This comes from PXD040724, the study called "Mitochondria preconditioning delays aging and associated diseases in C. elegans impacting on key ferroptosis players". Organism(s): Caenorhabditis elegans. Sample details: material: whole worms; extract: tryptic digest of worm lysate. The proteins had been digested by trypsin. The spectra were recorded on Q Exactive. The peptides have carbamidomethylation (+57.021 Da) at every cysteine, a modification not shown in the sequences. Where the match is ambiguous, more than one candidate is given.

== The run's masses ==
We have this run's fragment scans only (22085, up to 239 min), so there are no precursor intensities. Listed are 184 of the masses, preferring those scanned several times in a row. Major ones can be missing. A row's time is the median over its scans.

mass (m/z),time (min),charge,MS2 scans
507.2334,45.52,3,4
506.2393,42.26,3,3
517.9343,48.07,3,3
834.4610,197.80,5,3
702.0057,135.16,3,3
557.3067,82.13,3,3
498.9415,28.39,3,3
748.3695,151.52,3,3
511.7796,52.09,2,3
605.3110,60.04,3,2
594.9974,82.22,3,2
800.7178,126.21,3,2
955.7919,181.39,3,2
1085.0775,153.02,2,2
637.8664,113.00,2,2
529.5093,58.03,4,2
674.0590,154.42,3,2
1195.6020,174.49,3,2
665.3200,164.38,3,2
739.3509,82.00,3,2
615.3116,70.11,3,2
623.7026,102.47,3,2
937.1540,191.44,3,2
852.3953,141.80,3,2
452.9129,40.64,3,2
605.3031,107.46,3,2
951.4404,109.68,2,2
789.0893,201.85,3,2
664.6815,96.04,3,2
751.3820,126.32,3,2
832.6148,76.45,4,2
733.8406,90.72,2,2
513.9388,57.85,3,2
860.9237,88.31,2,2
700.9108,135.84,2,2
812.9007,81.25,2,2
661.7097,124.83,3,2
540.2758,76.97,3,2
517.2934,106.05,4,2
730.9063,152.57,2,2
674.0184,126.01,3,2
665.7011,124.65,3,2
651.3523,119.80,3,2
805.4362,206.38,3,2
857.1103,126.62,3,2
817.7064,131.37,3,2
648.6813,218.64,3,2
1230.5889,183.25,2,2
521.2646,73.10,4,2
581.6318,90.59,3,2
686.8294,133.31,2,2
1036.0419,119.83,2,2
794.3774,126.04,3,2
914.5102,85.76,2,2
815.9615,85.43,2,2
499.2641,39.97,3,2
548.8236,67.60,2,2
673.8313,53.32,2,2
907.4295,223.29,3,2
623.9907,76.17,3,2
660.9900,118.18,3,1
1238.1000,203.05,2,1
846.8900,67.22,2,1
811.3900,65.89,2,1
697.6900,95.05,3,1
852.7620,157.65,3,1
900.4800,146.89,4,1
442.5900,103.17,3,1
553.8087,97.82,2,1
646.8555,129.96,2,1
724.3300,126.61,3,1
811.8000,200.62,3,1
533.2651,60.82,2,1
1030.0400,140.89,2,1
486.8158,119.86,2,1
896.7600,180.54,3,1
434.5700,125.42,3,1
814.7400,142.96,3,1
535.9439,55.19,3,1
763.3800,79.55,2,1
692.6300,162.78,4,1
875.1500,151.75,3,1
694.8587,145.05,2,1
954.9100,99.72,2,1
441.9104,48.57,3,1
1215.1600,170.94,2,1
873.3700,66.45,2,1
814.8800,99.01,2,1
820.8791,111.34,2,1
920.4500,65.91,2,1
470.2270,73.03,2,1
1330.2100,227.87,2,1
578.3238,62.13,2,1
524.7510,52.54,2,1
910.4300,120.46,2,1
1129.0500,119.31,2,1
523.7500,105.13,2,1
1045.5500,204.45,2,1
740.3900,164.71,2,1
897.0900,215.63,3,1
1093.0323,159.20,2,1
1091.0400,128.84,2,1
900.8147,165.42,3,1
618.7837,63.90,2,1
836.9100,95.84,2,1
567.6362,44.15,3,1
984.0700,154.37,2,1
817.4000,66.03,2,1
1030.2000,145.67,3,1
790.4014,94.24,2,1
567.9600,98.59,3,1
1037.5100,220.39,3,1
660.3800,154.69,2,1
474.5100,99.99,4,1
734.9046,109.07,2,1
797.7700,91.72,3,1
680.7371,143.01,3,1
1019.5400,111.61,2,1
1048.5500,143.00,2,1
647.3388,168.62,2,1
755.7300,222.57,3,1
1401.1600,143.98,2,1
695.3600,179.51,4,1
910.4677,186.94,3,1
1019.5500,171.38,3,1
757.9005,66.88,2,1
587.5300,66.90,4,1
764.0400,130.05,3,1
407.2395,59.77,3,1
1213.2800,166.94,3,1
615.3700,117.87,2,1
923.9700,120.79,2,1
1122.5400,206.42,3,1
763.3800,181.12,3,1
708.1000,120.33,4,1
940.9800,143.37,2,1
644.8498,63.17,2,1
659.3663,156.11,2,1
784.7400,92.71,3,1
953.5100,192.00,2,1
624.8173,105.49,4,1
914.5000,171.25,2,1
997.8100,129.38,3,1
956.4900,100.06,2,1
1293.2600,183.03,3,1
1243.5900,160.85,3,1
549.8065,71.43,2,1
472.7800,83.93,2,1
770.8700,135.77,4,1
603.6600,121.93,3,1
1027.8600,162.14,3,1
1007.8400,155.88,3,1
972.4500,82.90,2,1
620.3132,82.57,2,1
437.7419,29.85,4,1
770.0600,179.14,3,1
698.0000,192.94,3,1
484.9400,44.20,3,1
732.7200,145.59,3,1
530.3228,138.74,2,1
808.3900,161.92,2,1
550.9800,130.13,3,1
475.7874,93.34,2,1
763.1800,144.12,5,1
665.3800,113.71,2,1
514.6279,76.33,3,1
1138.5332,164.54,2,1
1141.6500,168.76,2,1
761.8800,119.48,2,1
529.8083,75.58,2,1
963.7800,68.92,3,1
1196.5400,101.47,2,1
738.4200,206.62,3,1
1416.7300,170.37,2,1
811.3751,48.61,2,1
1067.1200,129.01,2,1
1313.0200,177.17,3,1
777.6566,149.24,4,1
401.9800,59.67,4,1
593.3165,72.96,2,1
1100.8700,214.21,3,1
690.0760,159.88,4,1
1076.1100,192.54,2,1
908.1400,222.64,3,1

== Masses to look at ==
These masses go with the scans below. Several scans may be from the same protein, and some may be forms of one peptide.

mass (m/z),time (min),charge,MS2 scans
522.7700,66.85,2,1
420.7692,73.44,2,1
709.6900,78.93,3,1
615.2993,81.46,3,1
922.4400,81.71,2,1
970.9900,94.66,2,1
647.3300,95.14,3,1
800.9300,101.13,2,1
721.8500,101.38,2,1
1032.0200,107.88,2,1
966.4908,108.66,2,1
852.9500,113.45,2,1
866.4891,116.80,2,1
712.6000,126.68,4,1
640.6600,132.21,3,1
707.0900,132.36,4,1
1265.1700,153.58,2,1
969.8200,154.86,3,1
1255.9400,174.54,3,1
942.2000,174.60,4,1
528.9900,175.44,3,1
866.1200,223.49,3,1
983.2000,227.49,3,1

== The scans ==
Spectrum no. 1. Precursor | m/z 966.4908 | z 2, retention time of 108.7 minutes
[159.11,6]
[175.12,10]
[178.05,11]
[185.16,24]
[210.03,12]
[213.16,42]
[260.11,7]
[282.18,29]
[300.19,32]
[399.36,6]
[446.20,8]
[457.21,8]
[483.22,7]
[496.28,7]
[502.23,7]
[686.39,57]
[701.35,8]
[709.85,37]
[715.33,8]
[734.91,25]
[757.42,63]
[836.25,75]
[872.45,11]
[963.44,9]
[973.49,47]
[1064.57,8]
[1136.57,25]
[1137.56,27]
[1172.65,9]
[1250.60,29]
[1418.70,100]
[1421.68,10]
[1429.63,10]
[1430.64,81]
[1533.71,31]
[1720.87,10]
Fragment assignments: 175.12 y1+ +R; 686.39 y6+; 757.42 y7+ +A; 872.45 y8+ +D; 973.49 y9+ +T; 1136.57 y10+ +Y; 1250.60 y11+ +N; 1418.70 y13+ +PA; 709.85 y13++; 1533.71 y14+ +D; 213.16 b2+ +VL; 300.19 b3+ +S; 282.18 b3-H2O+; 496.28 b5-H2O+; 185.16 a2+; 446.20 internal-PANY; 1137.56 y10+ 13C
Candidate: VLSVDPANYTDAPTEAIR
Reliability: very strong
From: 5-oxoprolinase (CELE_Y38F2AR.12, A0A9S2)

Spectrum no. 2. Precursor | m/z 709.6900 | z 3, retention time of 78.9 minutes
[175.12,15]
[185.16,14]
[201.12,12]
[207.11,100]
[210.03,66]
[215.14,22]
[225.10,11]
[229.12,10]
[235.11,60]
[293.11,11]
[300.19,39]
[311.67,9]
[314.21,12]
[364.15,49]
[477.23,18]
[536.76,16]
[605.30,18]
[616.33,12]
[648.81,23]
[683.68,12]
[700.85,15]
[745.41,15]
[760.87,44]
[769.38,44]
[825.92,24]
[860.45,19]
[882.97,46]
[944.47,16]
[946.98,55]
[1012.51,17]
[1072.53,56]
Fragment assignments: 745.41 y6+; 860.45 y7+ +D; 1072.53 y9+ +PD; 536.76 y9++; 605.30 y10++ +H; 648.81 y11++ +S; 769.38 y13++ +QI; 825.92 y14++ +I; 946.98 y16++ +EL; 235.11 b2+ +AY; 364.15 b3+ +E; 477.23 b4+ +L; 760.87 b13-H2O++; 207.11 a2+; 201.12 internal-IS; 225.10 internal-SH; 293.11 internal-YE
Candidate: AYELIQISHPDDREALEK
Reliability: strong
From: Acetyl-CoA hydrolase (CELE_ZK1320.9, Q09657)

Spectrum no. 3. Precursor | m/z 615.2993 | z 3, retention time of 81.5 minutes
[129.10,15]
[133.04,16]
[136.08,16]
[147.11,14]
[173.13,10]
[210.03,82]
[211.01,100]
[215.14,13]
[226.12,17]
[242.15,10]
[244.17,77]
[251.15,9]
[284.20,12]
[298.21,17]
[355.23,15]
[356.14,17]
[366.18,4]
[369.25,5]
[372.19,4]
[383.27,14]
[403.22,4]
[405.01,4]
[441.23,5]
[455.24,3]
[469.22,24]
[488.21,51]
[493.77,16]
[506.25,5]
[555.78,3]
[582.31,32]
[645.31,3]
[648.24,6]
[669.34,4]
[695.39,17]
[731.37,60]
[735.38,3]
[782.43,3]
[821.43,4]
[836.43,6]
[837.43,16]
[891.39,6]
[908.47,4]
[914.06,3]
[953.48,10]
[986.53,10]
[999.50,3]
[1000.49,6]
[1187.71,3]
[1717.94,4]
Fragment assignments: 147.11 y1+ +K; 244.17 y2+ +P; 506.25 y4+ +FD; 731.37 y6+ +PQ; 366.18 y6++; 891.39 y7+ +C; 356.14 b3+ +MSH; 469.22 b4+ +L; 582.31 b5+ +I; 695.39 b6+ +L; 782.43 b7+ +S; 953.48 b9+ +GN; 129.10 y1-H2O+; 821.43 b8-H2O+; 441.23 a4+; 372.19 internal-LSGN; 488.21 internal-PQFD; 133.04 Imm-C(cam)
Candidate: MSHLILSGNCPQFDPK
Reliability: very strong
From: Acetyl-CoA hydrolase (CELE_ZK1320.9, Q09657)

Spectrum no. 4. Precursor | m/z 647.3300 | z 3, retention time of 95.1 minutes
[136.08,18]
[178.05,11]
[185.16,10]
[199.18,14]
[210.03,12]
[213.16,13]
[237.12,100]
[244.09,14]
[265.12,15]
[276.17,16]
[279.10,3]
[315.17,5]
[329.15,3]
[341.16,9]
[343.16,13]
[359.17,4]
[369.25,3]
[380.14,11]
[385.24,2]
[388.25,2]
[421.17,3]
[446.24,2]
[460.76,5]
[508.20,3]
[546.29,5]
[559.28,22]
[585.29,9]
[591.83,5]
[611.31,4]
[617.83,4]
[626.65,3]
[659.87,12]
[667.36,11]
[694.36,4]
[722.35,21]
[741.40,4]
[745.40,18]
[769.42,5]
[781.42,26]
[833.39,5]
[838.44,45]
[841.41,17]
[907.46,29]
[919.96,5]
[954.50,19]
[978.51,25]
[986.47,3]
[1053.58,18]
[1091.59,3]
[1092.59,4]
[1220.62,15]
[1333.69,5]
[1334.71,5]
Fragment assignments: 276.17 y2+ +TR; 559.28 y5+ +PGE; 722.35 y6+ +Y; 907.46 y8+ +GK; 978.51 y9+ +A; 1091.59 y10+ +L; 546.29 y10++; 1220.62 y11+ +E; 1333.69 y12+ +I; 667.36 y12++; 745.40 y14++ +GV; 838.44 y16++ +DA; 919.96 y17++ +Y; 265.12 b2+ +TY; 380.14 b3+ +D; 508.20 b5+ +AG; 237.12 a2+; 185.16 internal-VI-CO; 213.16 internal-VI; 244.09 internal-DAG; 279.10 internal-YD; 343.16 internal-DAGV; 136.08 Imm-Y; 1334.71 y12+ 13C
Candidate: TYDAGVIELAGKYPGETR
Reliability: very strong
From: Transthyretin-like protein 2 (ttr-2, P34500)

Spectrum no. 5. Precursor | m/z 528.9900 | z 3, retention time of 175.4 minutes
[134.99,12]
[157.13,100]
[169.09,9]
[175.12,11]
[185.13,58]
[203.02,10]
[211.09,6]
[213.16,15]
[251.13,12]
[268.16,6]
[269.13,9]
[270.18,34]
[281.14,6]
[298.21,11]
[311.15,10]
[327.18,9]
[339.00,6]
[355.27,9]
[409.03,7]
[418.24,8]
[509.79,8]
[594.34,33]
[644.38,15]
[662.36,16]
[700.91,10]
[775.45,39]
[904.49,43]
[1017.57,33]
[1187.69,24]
Fragment assignments: 175.12 y1+ +R; 418.24 y3+ +KD; 662.36 y5+ +ML; 775.45 y6+ +I; 904.49 y7+ +E; 1017.57 y8+ +I; 1187.69 y10+ +GL; 594.34 y10++; 185.13 b2+ +AI; 298.21 b3+ +L; 157.13 a2+; 213.16 internal-LV; 270.18 internal-LVG
Candidate: AILVGLIEIMLKDR via the M+1 peak
Reliability: strong

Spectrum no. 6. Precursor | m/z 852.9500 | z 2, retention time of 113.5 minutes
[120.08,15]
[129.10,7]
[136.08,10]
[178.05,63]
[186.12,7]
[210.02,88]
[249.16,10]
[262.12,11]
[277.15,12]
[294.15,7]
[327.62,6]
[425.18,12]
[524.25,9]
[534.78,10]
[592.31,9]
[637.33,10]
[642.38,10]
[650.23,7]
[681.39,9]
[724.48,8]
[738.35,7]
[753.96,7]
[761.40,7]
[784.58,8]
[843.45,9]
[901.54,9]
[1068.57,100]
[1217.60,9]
Fragment assignments: 642.38 y6+; 843.45 y8+ +SN; 1068.57 y10+ +PQ; 534.78 y10++; 277.15 b2+ +IY; 637.33 b5+ +FNV; 129.10 y1-H2O+; 249.16 a2+; 425.18 internal-YFN; 524.25 internal-YFNV; 120.08 Imm-F; 136.08 Imm-Y
Candidate: IYFNVPQSNPVDIAK
Reliability: strong
From: F-box domain-containing protein (fbxa-65, O45159)

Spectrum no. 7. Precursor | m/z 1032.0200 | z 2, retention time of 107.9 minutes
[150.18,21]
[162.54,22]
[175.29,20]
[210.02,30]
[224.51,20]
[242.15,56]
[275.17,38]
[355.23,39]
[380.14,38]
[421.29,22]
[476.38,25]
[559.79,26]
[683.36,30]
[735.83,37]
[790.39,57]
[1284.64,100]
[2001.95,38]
Fragment assignments: 275.17 y3+ +GAK; 790.39 y8+; 242.15 b2+ +IQ; 355.23 b3+ +L
Candidate: IQLFDGDDQLKGELTDGAK
Reliability: weak
From: Tubulin-specific chaperone B (tbcb-1, Q20728), if the peptide is right

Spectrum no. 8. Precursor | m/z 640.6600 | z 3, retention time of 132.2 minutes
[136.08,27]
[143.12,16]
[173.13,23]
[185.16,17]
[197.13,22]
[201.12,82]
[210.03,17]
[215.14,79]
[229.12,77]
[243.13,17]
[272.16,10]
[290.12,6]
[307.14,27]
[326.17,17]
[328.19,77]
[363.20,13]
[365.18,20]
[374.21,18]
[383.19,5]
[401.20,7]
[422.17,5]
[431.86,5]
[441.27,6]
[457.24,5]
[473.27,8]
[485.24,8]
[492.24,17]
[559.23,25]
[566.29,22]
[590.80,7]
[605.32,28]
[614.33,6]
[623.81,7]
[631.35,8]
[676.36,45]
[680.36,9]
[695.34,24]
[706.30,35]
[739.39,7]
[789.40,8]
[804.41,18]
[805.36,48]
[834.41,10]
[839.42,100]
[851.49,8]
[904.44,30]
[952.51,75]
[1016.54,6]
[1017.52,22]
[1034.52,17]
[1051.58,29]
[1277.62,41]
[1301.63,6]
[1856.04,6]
Fragment assignments: 307.14 y2+ +CK; 422.17 y3+ +D; 559.23 y4+ +H; 706.30 y5+ +F; 805.36 y6+ +V; 904.44 y7+ +V; 1017.52 y8+ +L; 590.80 y9++ +Y; 1277.62 y10+ +P; 839.42 y14++; 243.13 b2+ +EI; 401.20 b4+ +TG; 1016.54 b9+; 290.12 y2-NH3+; 695.34 y11-NH3++; 326.17 b3-H2O+; 383.19 b4-H2O+; 215.14 a2+; 272.16 internal-ITG; 374.21 internal-PYL; 473.27 internal-PYLV; 136.08 Imm-Y
Candidate: EITGIEPYLVVFHDCK
Reliability: very strong
From: Transthyretin-like protein 2 (ttr-2, P34500)
Further peaks fit a co-eluting peptide: DIVLYALESTR [z=2] - 229.12 b2+; 328.19 b3+; 363.20 y3+; 441.27 b4+; 492.24 y4+; 605.32 y5+; 676.36 y6+; 952.51 y8+; 1051.58 y9+

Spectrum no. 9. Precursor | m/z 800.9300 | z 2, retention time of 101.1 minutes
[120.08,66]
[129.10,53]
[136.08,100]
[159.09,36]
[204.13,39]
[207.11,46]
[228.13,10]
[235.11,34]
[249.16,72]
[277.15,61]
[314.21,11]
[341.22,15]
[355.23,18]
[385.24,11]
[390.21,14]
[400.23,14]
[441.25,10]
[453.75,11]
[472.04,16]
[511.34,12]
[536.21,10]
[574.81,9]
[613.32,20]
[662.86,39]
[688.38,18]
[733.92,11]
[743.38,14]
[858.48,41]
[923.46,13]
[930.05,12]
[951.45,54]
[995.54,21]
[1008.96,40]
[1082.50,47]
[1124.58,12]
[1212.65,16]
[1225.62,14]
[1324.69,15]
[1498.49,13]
Fragment assignments: 204.13 y2+ +GK; 390.21 y3+ +W; 688.38 y6+ +ANL; 858.48 y8+ +GI; 995.54 y9+ +H; 1124.58 y10+ +E; 1225.62 y11+ +T; 613.32 y11++; 1324.69 y12+ +V; 662.86 y12++; 277.15 b2+ +YI; 743.38 b6+; 129.10 y1-H2O+; 249.16 a2+; 228.13 internal-NL; 314.21 internal-IVT; 136.08 Imm-Y; 159.09 Imm-W
Candidate: YIVTEHGIANLWGK
Reliability: very strong
From: Acetyl-CoA hydrolase (CELE_ZK1320.9, Q09657)

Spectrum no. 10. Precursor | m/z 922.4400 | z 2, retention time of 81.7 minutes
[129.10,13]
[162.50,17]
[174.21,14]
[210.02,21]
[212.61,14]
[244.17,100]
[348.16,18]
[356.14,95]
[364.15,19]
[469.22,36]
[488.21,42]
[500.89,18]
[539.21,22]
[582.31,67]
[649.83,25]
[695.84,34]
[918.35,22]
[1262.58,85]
The same neutral mass as scan 3, in a different charge state and at about the same time. The peaks in common include that scan's b3+, b4+, b5+ and y2+.
Fragment assignments: 244.17 y2+ +PK; 1262.58 y11+; 356.14 b3+ +MSH; 469.22 b4+ +L; 582.31 b5+ +I; 129.10 y1-H2O+; 488.21 internal-PQFD
Candidate: MSHLILSGNCPQFDPK
Reliability: strong
From: Acetyl-CoA hydrolase (CELE_ZK1320.9, Q09657)

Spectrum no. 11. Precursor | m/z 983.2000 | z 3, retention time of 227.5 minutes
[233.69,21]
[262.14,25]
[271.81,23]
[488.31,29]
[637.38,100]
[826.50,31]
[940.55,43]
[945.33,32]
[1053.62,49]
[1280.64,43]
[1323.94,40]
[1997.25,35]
Fragment assignments: 262.14 y2+ +DK; 488.31 y4+ +LI; 826.50 y8+; 940.55 y9+ +N; 1053.62 y10+ +I; 1280.64 b11+
Candidate: FVETGVYLLEEMLAGQIINGPALLIDK via the M+1 peak
Reliability: weak
From: 5-oxoprolinase (CELE_Y38F2AR.12, A0A9S2), if the peptide is right

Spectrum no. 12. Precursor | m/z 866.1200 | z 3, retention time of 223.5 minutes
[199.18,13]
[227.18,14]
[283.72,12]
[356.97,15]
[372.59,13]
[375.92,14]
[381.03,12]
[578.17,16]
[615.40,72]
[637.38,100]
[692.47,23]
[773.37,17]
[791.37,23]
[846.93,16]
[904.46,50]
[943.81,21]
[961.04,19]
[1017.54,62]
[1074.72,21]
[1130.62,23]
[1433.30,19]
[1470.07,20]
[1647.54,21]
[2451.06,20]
Fragment assignments: 791.37 y6+; 904.46 y7+ +L; 1017.54 y8+ +I; 1130.62 y9+ +I; 773.37 b7-NH3+
Candidate: QISLSNFSFNDVLIILQCLNEK via the M+1 peak
Reliability: very weak
Competing matches: QISLSN[Deamidated]FSFNDVLIILQCLNEK, very weak; QISLSNFSFN[Deamidated]DVLIILQCLNEK, very weak
From: F-box domain-containing protein (fbxa-65, O45159), if the peptide is right

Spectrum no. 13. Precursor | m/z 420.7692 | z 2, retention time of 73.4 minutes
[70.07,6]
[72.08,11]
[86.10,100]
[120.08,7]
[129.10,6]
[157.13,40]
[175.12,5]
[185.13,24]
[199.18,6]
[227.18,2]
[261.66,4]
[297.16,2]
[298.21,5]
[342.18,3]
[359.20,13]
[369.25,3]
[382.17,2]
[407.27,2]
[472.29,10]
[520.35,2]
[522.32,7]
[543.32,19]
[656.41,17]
Fragment assignments: 175.12 y1+ +R; 359.20 y3+ +PS; 472.29 y4+ +L; 543.32 y5+ +A; 656.41 y6+ +I; 185.13 b2+ +AI; 298.21 b3+ +I; 369.25 b4+ +A; 342.18 y3-NH3+; 157.13 a2+; 199.18 internal-II-CO; 227.18 internal-II; 70.07 Imm-P; 86.10 Imm-L/I
Candidate: AIIALPSR
Reliability: very strong
From: Acetyl-CoA hydrolase (CELE_ZK1320.9, Q09657)

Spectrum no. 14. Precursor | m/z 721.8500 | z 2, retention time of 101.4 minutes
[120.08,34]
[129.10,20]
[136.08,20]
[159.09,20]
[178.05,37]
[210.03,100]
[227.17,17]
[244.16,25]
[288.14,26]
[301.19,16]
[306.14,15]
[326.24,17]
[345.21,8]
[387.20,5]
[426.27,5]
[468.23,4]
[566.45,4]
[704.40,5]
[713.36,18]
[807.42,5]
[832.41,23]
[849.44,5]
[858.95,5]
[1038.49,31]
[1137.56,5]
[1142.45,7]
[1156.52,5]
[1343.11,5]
Fragment assignments: 244.16 y2+ +PK; 345.21 y3+ +T; 807.42 y7+; 1038.49 y9+ +CA; 1137.56 y10+ +V; 306.14 b3+ +GFT; 129.10 y1-H2O+; 288.14 b3-H2O+; 387.20 b4-H2O+; 120.08 Imm-F; 136.08 Imm-Y
Candidate: GFTVCADAYLTPK
Reliability: strong
From: 5-oxoprolinase (CELE_Y38F2AR.12, A0A9S2)

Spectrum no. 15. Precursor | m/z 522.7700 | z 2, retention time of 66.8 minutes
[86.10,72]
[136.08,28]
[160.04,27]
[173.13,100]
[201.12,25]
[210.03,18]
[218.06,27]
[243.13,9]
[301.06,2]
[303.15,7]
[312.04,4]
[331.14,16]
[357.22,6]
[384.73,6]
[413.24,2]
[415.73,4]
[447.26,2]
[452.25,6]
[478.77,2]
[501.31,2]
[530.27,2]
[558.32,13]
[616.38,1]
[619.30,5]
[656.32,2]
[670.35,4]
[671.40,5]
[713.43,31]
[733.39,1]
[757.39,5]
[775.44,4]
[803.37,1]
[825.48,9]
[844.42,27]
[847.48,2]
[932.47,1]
Fragment assignments: 452.25 y4+; 670.35 y6+ +FA; 757.39 y7+ +S; 844.42 y8+ +S; 201.12 b2+ +TV; 173.13 a2+
Candidate: TVSSFAFGTK
Reliability: strong
From: Acetyl-CoA hydrolase (CELE_ZK1320.9, Q09657)

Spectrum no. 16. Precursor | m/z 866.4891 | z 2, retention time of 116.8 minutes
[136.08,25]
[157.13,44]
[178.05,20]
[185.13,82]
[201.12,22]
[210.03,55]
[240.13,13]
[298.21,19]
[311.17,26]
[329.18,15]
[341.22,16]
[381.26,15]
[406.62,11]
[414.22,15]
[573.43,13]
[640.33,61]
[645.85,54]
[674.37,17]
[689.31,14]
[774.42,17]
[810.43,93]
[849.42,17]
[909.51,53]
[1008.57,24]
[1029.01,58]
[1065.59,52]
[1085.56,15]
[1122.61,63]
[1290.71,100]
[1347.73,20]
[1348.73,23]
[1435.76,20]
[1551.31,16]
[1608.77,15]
Fragment assignments: 640.33 y6+; 810.43 y8+ +GI; 909.51 y9+ +V; 1008.57 y10+ +V; 1065.59 y11+ +G; 1122.61 y12+ +G; 1290.71 y14+ +PA; 645.85 y14++; 1347.73 y15+ +G; 674.37 y15++; 774.42 y17++ +LS; 185.13 b2+ +AI; 298.21 b3+ +L; 157.13 a2+; 201.12 internal-LS; 329.18 internal-GIAS; 136.08 Imm-Y; 1348.73 y15+ 13C
Candidate: AILSGPAGGVVGIASTAYK
Reliability: very strong
From: 5-oxoprolinase (CELE_Y38F2AR.12, A0A9S2)

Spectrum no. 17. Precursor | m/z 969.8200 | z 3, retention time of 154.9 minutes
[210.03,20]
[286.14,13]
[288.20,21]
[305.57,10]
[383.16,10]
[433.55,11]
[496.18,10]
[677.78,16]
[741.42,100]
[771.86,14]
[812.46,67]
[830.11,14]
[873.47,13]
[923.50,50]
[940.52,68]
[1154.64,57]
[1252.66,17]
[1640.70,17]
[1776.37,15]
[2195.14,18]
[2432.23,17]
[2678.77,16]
Fragment assignments: 288.20 y2+ +IR; 741.42 y6+; 812.46 y7+ +A; 940.52 y8+ +Q; 1154.64 y10+ +TI; 2195.14 y20+; 923.50 y8-NH3+
Candidate: YSGYLEHVMETTTAGITIQAPQLDIR
Reliability: strong
From: 5-oxoprolinase (CELE_Y38F2AR.12, A0A9S2)

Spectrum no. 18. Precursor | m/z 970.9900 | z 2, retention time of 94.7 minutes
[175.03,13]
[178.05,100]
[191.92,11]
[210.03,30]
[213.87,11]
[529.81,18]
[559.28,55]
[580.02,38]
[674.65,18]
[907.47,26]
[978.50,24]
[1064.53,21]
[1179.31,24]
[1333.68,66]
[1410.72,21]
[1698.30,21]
Fragment assignments: 559.28 y5+; 907.47 y8+ +GKY; 978.50 y9+ +A
Candidate: TYDAGVIELAGKYPGETR via the M+1 peak
Reliability: weak
From: Transthyretin-like protein 2 (ttr-2, P34500), if the peptide is right

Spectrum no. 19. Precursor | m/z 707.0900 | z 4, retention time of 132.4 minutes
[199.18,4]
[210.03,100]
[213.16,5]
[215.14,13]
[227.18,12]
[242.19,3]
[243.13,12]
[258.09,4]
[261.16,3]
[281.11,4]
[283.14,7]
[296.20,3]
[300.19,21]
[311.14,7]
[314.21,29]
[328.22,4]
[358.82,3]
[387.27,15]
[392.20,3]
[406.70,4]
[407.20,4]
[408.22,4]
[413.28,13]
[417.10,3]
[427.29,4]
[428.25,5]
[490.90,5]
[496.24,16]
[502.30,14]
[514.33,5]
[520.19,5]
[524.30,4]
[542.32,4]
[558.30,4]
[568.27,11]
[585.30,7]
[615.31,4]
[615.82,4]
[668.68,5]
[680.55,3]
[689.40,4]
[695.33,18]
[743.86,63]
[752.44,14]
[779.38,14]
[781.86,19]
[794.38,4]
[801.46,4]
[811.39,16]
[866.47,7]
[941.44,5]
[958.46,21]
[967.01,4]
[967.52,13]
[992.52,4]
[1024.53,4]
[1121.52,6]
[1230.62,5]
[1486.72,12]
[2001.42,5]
Fragment assignments: 387.27 y3+ +IVR; 502.30 y4+ +D; 752.44 y6+ +HI; 866.47 y7+ +N; 967.52 y8+ +T; 615.31 y10++ +DF; 695.33 y11++ +C; 1486.72 y12+ +P; 743.86 y12++; 496.24 y12+++; 779.38 y13++ +A; 242.19 b2+ +KI; 585.30 b5+ +DNN; 811.39 b7+ +PE; 958.46 b8+ +F; 1121.52 b9+ +Y; 568.27 b5-NH3+; 794.38 b7-NH3+; 941.44 b8-NH3+; 213.16 internal-IV; 258.09 internal-PC; 283.14 internal-FY-CO; 311.14 internal-FY
Candidate: KIDNNPEFYFAPCDFTNHIDIVR
Reliability: very strong
From: Acetyl-CoA hydrolase (CELE_ZK1320.9, Q09657)

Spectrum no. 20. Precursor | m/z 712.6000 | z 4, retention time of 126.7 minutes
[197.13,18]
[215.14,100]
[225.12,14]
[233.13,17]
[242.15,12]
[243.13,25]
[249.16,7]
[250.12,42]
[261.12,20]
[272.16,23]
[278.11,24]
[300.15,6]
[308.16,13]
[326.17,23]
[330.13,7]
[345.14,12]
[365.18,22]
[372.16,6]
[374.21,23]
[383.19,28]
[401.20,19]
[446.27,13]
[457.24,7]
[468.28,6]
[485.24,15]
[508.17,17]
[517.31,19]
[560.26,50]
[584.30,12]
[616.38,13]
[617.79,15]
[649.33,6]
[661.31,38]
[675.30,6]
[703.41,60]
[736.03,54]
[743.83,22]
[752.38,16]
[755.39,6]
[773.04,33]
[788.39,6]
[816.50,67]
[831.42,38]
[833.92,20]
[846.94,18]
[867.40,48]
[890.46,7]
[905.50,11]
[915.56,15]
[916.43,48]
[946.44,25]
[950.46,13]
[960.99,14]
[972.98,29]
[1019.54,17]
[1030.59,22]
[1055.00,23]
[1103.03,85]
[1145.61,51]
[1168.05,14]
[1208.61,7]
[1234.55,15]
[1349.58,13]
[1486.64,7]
Compared with scan 8, this peptide measures about 927.41 Da heavier. Shared peaks include scan 8's b2+ and b4+. Moved by the same mass: scan 8's y2+ to 1234.55 (y10+ here), y3+ to 1349.58 (y11+ here), y4+ to 1486.64 (y12+ here).
Fragment assignments: 560.26 y4+; 661.31 y5+ +T; 831.42 y7+ +GI; 946.44 y8+ +D; 1234.55 y10+ +CK; 617.79 y10++; 1349.58 y11+ +D; 675.30 y11++; 1486.64 y12+ +H; 743.83 y12++; 916.43 y15++ +VVF; 972.98 y16++ +L; 1103.03 y18++ +PY; 243.13 b2+ +EI; 401.20 b4+ +TG; 225.12 b2-H2O+; 326.17 b3-H2O+; 383.19 b4-H2O+; 215.14 a2+; 233.13 internal-PY-CO; 261.12 internal-PY; 272.16 internal-ITG; 300.15 internal-GIE; 374.21 internal-PYL
Candidate: EITGIEPYLVVFHDCKDGITPCQR
Reliability: very strong
From: Transthyretin-like protein 2 (ttr-2, P34500)

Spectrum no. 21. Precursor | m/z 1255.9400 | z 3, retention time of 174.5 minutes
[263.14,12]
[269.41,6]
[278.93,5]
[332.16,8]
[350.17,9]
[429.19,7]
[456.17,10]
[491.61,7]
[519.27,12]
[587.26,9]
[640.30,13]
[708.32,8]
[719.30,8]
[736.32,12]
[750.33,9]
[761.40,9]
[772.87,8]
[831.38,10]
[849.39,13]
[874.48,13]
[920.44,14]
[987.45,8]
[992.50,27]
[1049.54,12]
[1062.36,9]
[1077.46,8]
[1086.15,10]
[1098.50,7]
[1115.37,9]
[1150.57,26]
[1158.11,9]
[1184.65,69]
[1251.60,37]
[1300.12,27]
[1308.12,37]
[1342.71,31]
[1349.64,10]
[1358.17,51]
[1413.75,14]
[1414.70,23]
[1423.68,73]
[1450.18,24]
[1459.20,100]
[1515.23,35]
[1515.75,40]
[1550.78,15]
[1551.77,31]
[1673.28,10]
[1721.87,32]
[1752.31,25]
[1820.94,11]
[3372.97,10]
Fragment assignments: none made
Candidate: no confident match

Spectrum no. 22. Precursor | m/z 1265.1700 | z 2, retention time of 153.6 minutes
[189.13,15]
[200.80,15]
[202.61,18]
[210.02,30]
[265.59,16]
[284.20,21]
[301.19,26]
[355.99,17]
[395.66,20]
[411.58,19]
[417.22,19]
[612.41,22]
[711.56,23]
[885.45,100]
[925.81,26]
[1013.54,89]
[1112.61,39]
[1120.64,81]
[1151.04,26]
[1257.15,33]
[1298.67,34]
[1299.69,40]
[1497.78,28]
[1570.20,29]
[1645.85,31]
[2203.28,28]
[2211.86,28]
Fragment assignments: none made
Candidate: unidentified
Some peaks fit a peptide that may have been co-isolated: LGILTEEQFAQWVKPENMLGPK [z=2] - 284.20 b3+; 301.19 y3+; 885.45 y8+; 1013.54 y9+; 1112.61 y10+

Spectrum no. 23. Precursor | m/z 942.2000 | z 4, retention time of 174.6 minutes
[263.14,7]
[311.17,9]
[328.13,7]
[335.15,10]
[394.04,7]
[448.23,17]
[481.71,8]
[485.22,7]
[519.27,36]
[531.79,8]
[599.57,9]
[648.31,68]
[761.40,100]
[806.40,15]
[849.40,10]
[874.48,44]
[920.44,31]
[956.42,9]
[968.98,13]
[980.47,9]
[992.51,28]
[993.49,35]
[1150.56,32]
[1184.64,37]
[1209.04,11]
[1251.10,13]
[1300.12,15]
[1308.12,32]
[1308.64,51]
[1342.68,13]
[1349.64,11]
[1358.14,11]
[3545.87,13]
Fragment assignments: 335.15 y2+ +CR; 448.23 y3+ +L; 519.27 y4+ +A; 648.31 y5+ +E; 761.40 y6+ +L; 874.48 y7+ +L; 1184.64 y10+ +PNV; 992.51 y18++; 1251.10 y23++; 1308.12 y24++ +N; 263.14 b2+ +YV; 849.40 b8+; 920.44 b9+ +A; 1150.56 b11+ +MV; 311.17 internal-PNV
Candidate: YVSADEALAMVNSDSDIYVGNHASAPNVLLEALCR via the M+1 peak
Reliability: weak
Competing matches: YVSADEALAMVN[Deamidated]SDSDIYVGNHASAPNVLLEALCR, very weak
From: Acetyl-CoA hydrolase (CELE_ZK1320.9, Q09657)

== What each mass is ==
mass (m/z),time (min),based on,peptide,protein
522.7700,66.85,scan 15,TVSSFAFGTK,Acetyl-CoA hydrolase (Q09657)
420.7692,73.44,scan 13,AIIALPSR,Acetyl-CoA hydrolase (Q09657)
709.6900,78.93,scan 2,AYELIQISHPDDREALEK,Acetyl-CoA hydrolase (Q09657)
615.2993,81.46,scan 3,MSHLILSGNCPQFDPK,Acetyl-CoA hydrolase (Q09657)
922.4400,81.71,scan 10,MSHLILSGNCPQFDPK,Acetyl-CoA hydrolase (Q09657)
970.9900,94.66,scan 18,TYDAGVIELAGKYPGETR via the M+1 peak (uncertain),"ttr-2, if the peptide is right"
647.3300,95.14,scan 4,TYDAGVIELAGKYPGETR,ttr-2
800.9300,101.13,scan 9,YIVTEHGIANLWGK,Acetyl-CoA hydrolase (Q09657)
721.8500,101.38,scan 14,GFTVCADAYLTPK,5-oxoprolinase (A0A9S2)
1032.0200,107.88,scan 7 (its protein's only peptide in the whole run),IQLFDGDDQLKGELTDGAK (uncertain),"tbcb-1, if the peptide is right (rests on one peptide)"
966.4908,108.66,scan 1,VLSVDPANYTDAPTEAIR,5-oxoprolinase (A0A9S2)
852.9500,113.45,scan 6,IYFNVPQSNPVDIAK,fbxa-65
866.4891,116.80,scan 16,AILSGPAGGVVGIASTAYK,5-oxoprolinase (A0A9S2)
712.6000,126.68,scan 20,EITGIEPYLVVFHDCKDGITPCQR,ttr-2
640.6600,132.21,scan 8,EITGIEPYLVVFHDCK,ttr-2
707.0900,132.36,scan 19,KIDNNPEFYFAPCDFTNHIDIVR,Acetyl-CoA hydrolase (Q09657)
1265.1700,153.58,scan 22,unassigned,-
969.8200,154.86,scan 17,YSGYLEHVMETTTAGITIQAPQLDIR,5-oxoprolinase (A0A9S2)
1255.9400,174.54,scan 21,unassigned,-
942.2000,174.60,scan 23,YVSADEALAMVNSDSDIYVGNHASAPNVLLEALCR via the M+1 peak (uncertain),Acetyl-CoA hydrolase (Q09657)
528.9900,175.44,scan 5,AILVGLIEIMLKDR via the M+1 peak,-
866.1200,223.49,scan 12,QISLSNFSFNDVLIILQCLNEK via the M+1 peak (only a guess),"fbxa-65, if the peptide is right"
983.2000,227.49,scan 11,FVETGVYLLEEMLAGQIINGPALLIDK via the M+1 peak (uncertain),"5-oxoprolinase (A0A9S2), if the peptide is right"

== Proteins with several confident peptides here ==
- Scans 1, 14, 16 and 17: 4 peptides of 5-oxoprolinase (CELE_Y38F2AR.12, A0A9S2). These scans cover residues 32-49, 233-245, 285-303 and 325-350 of its 1257 residues. Scan 11 may belong here too.
- Scans 2, 3, 9, 10, 13, 15, 19 and 23: 7 peptides of Acetyl-CoA hydrolase (CELE_ZK1320.9, Q09657). These scans cover residues 42-76, 88-103, 301-310, 315-337, 390-397, 424-437 and 443-460 of its 472 residues.
- Scans 4, 8 and 20: 3 peptides of Transthyretin-like protein 2 (ttr-2, P34500). These scans cover residues 84-107 and 127-144 of its 148 residues. Scan 18 may belong here too.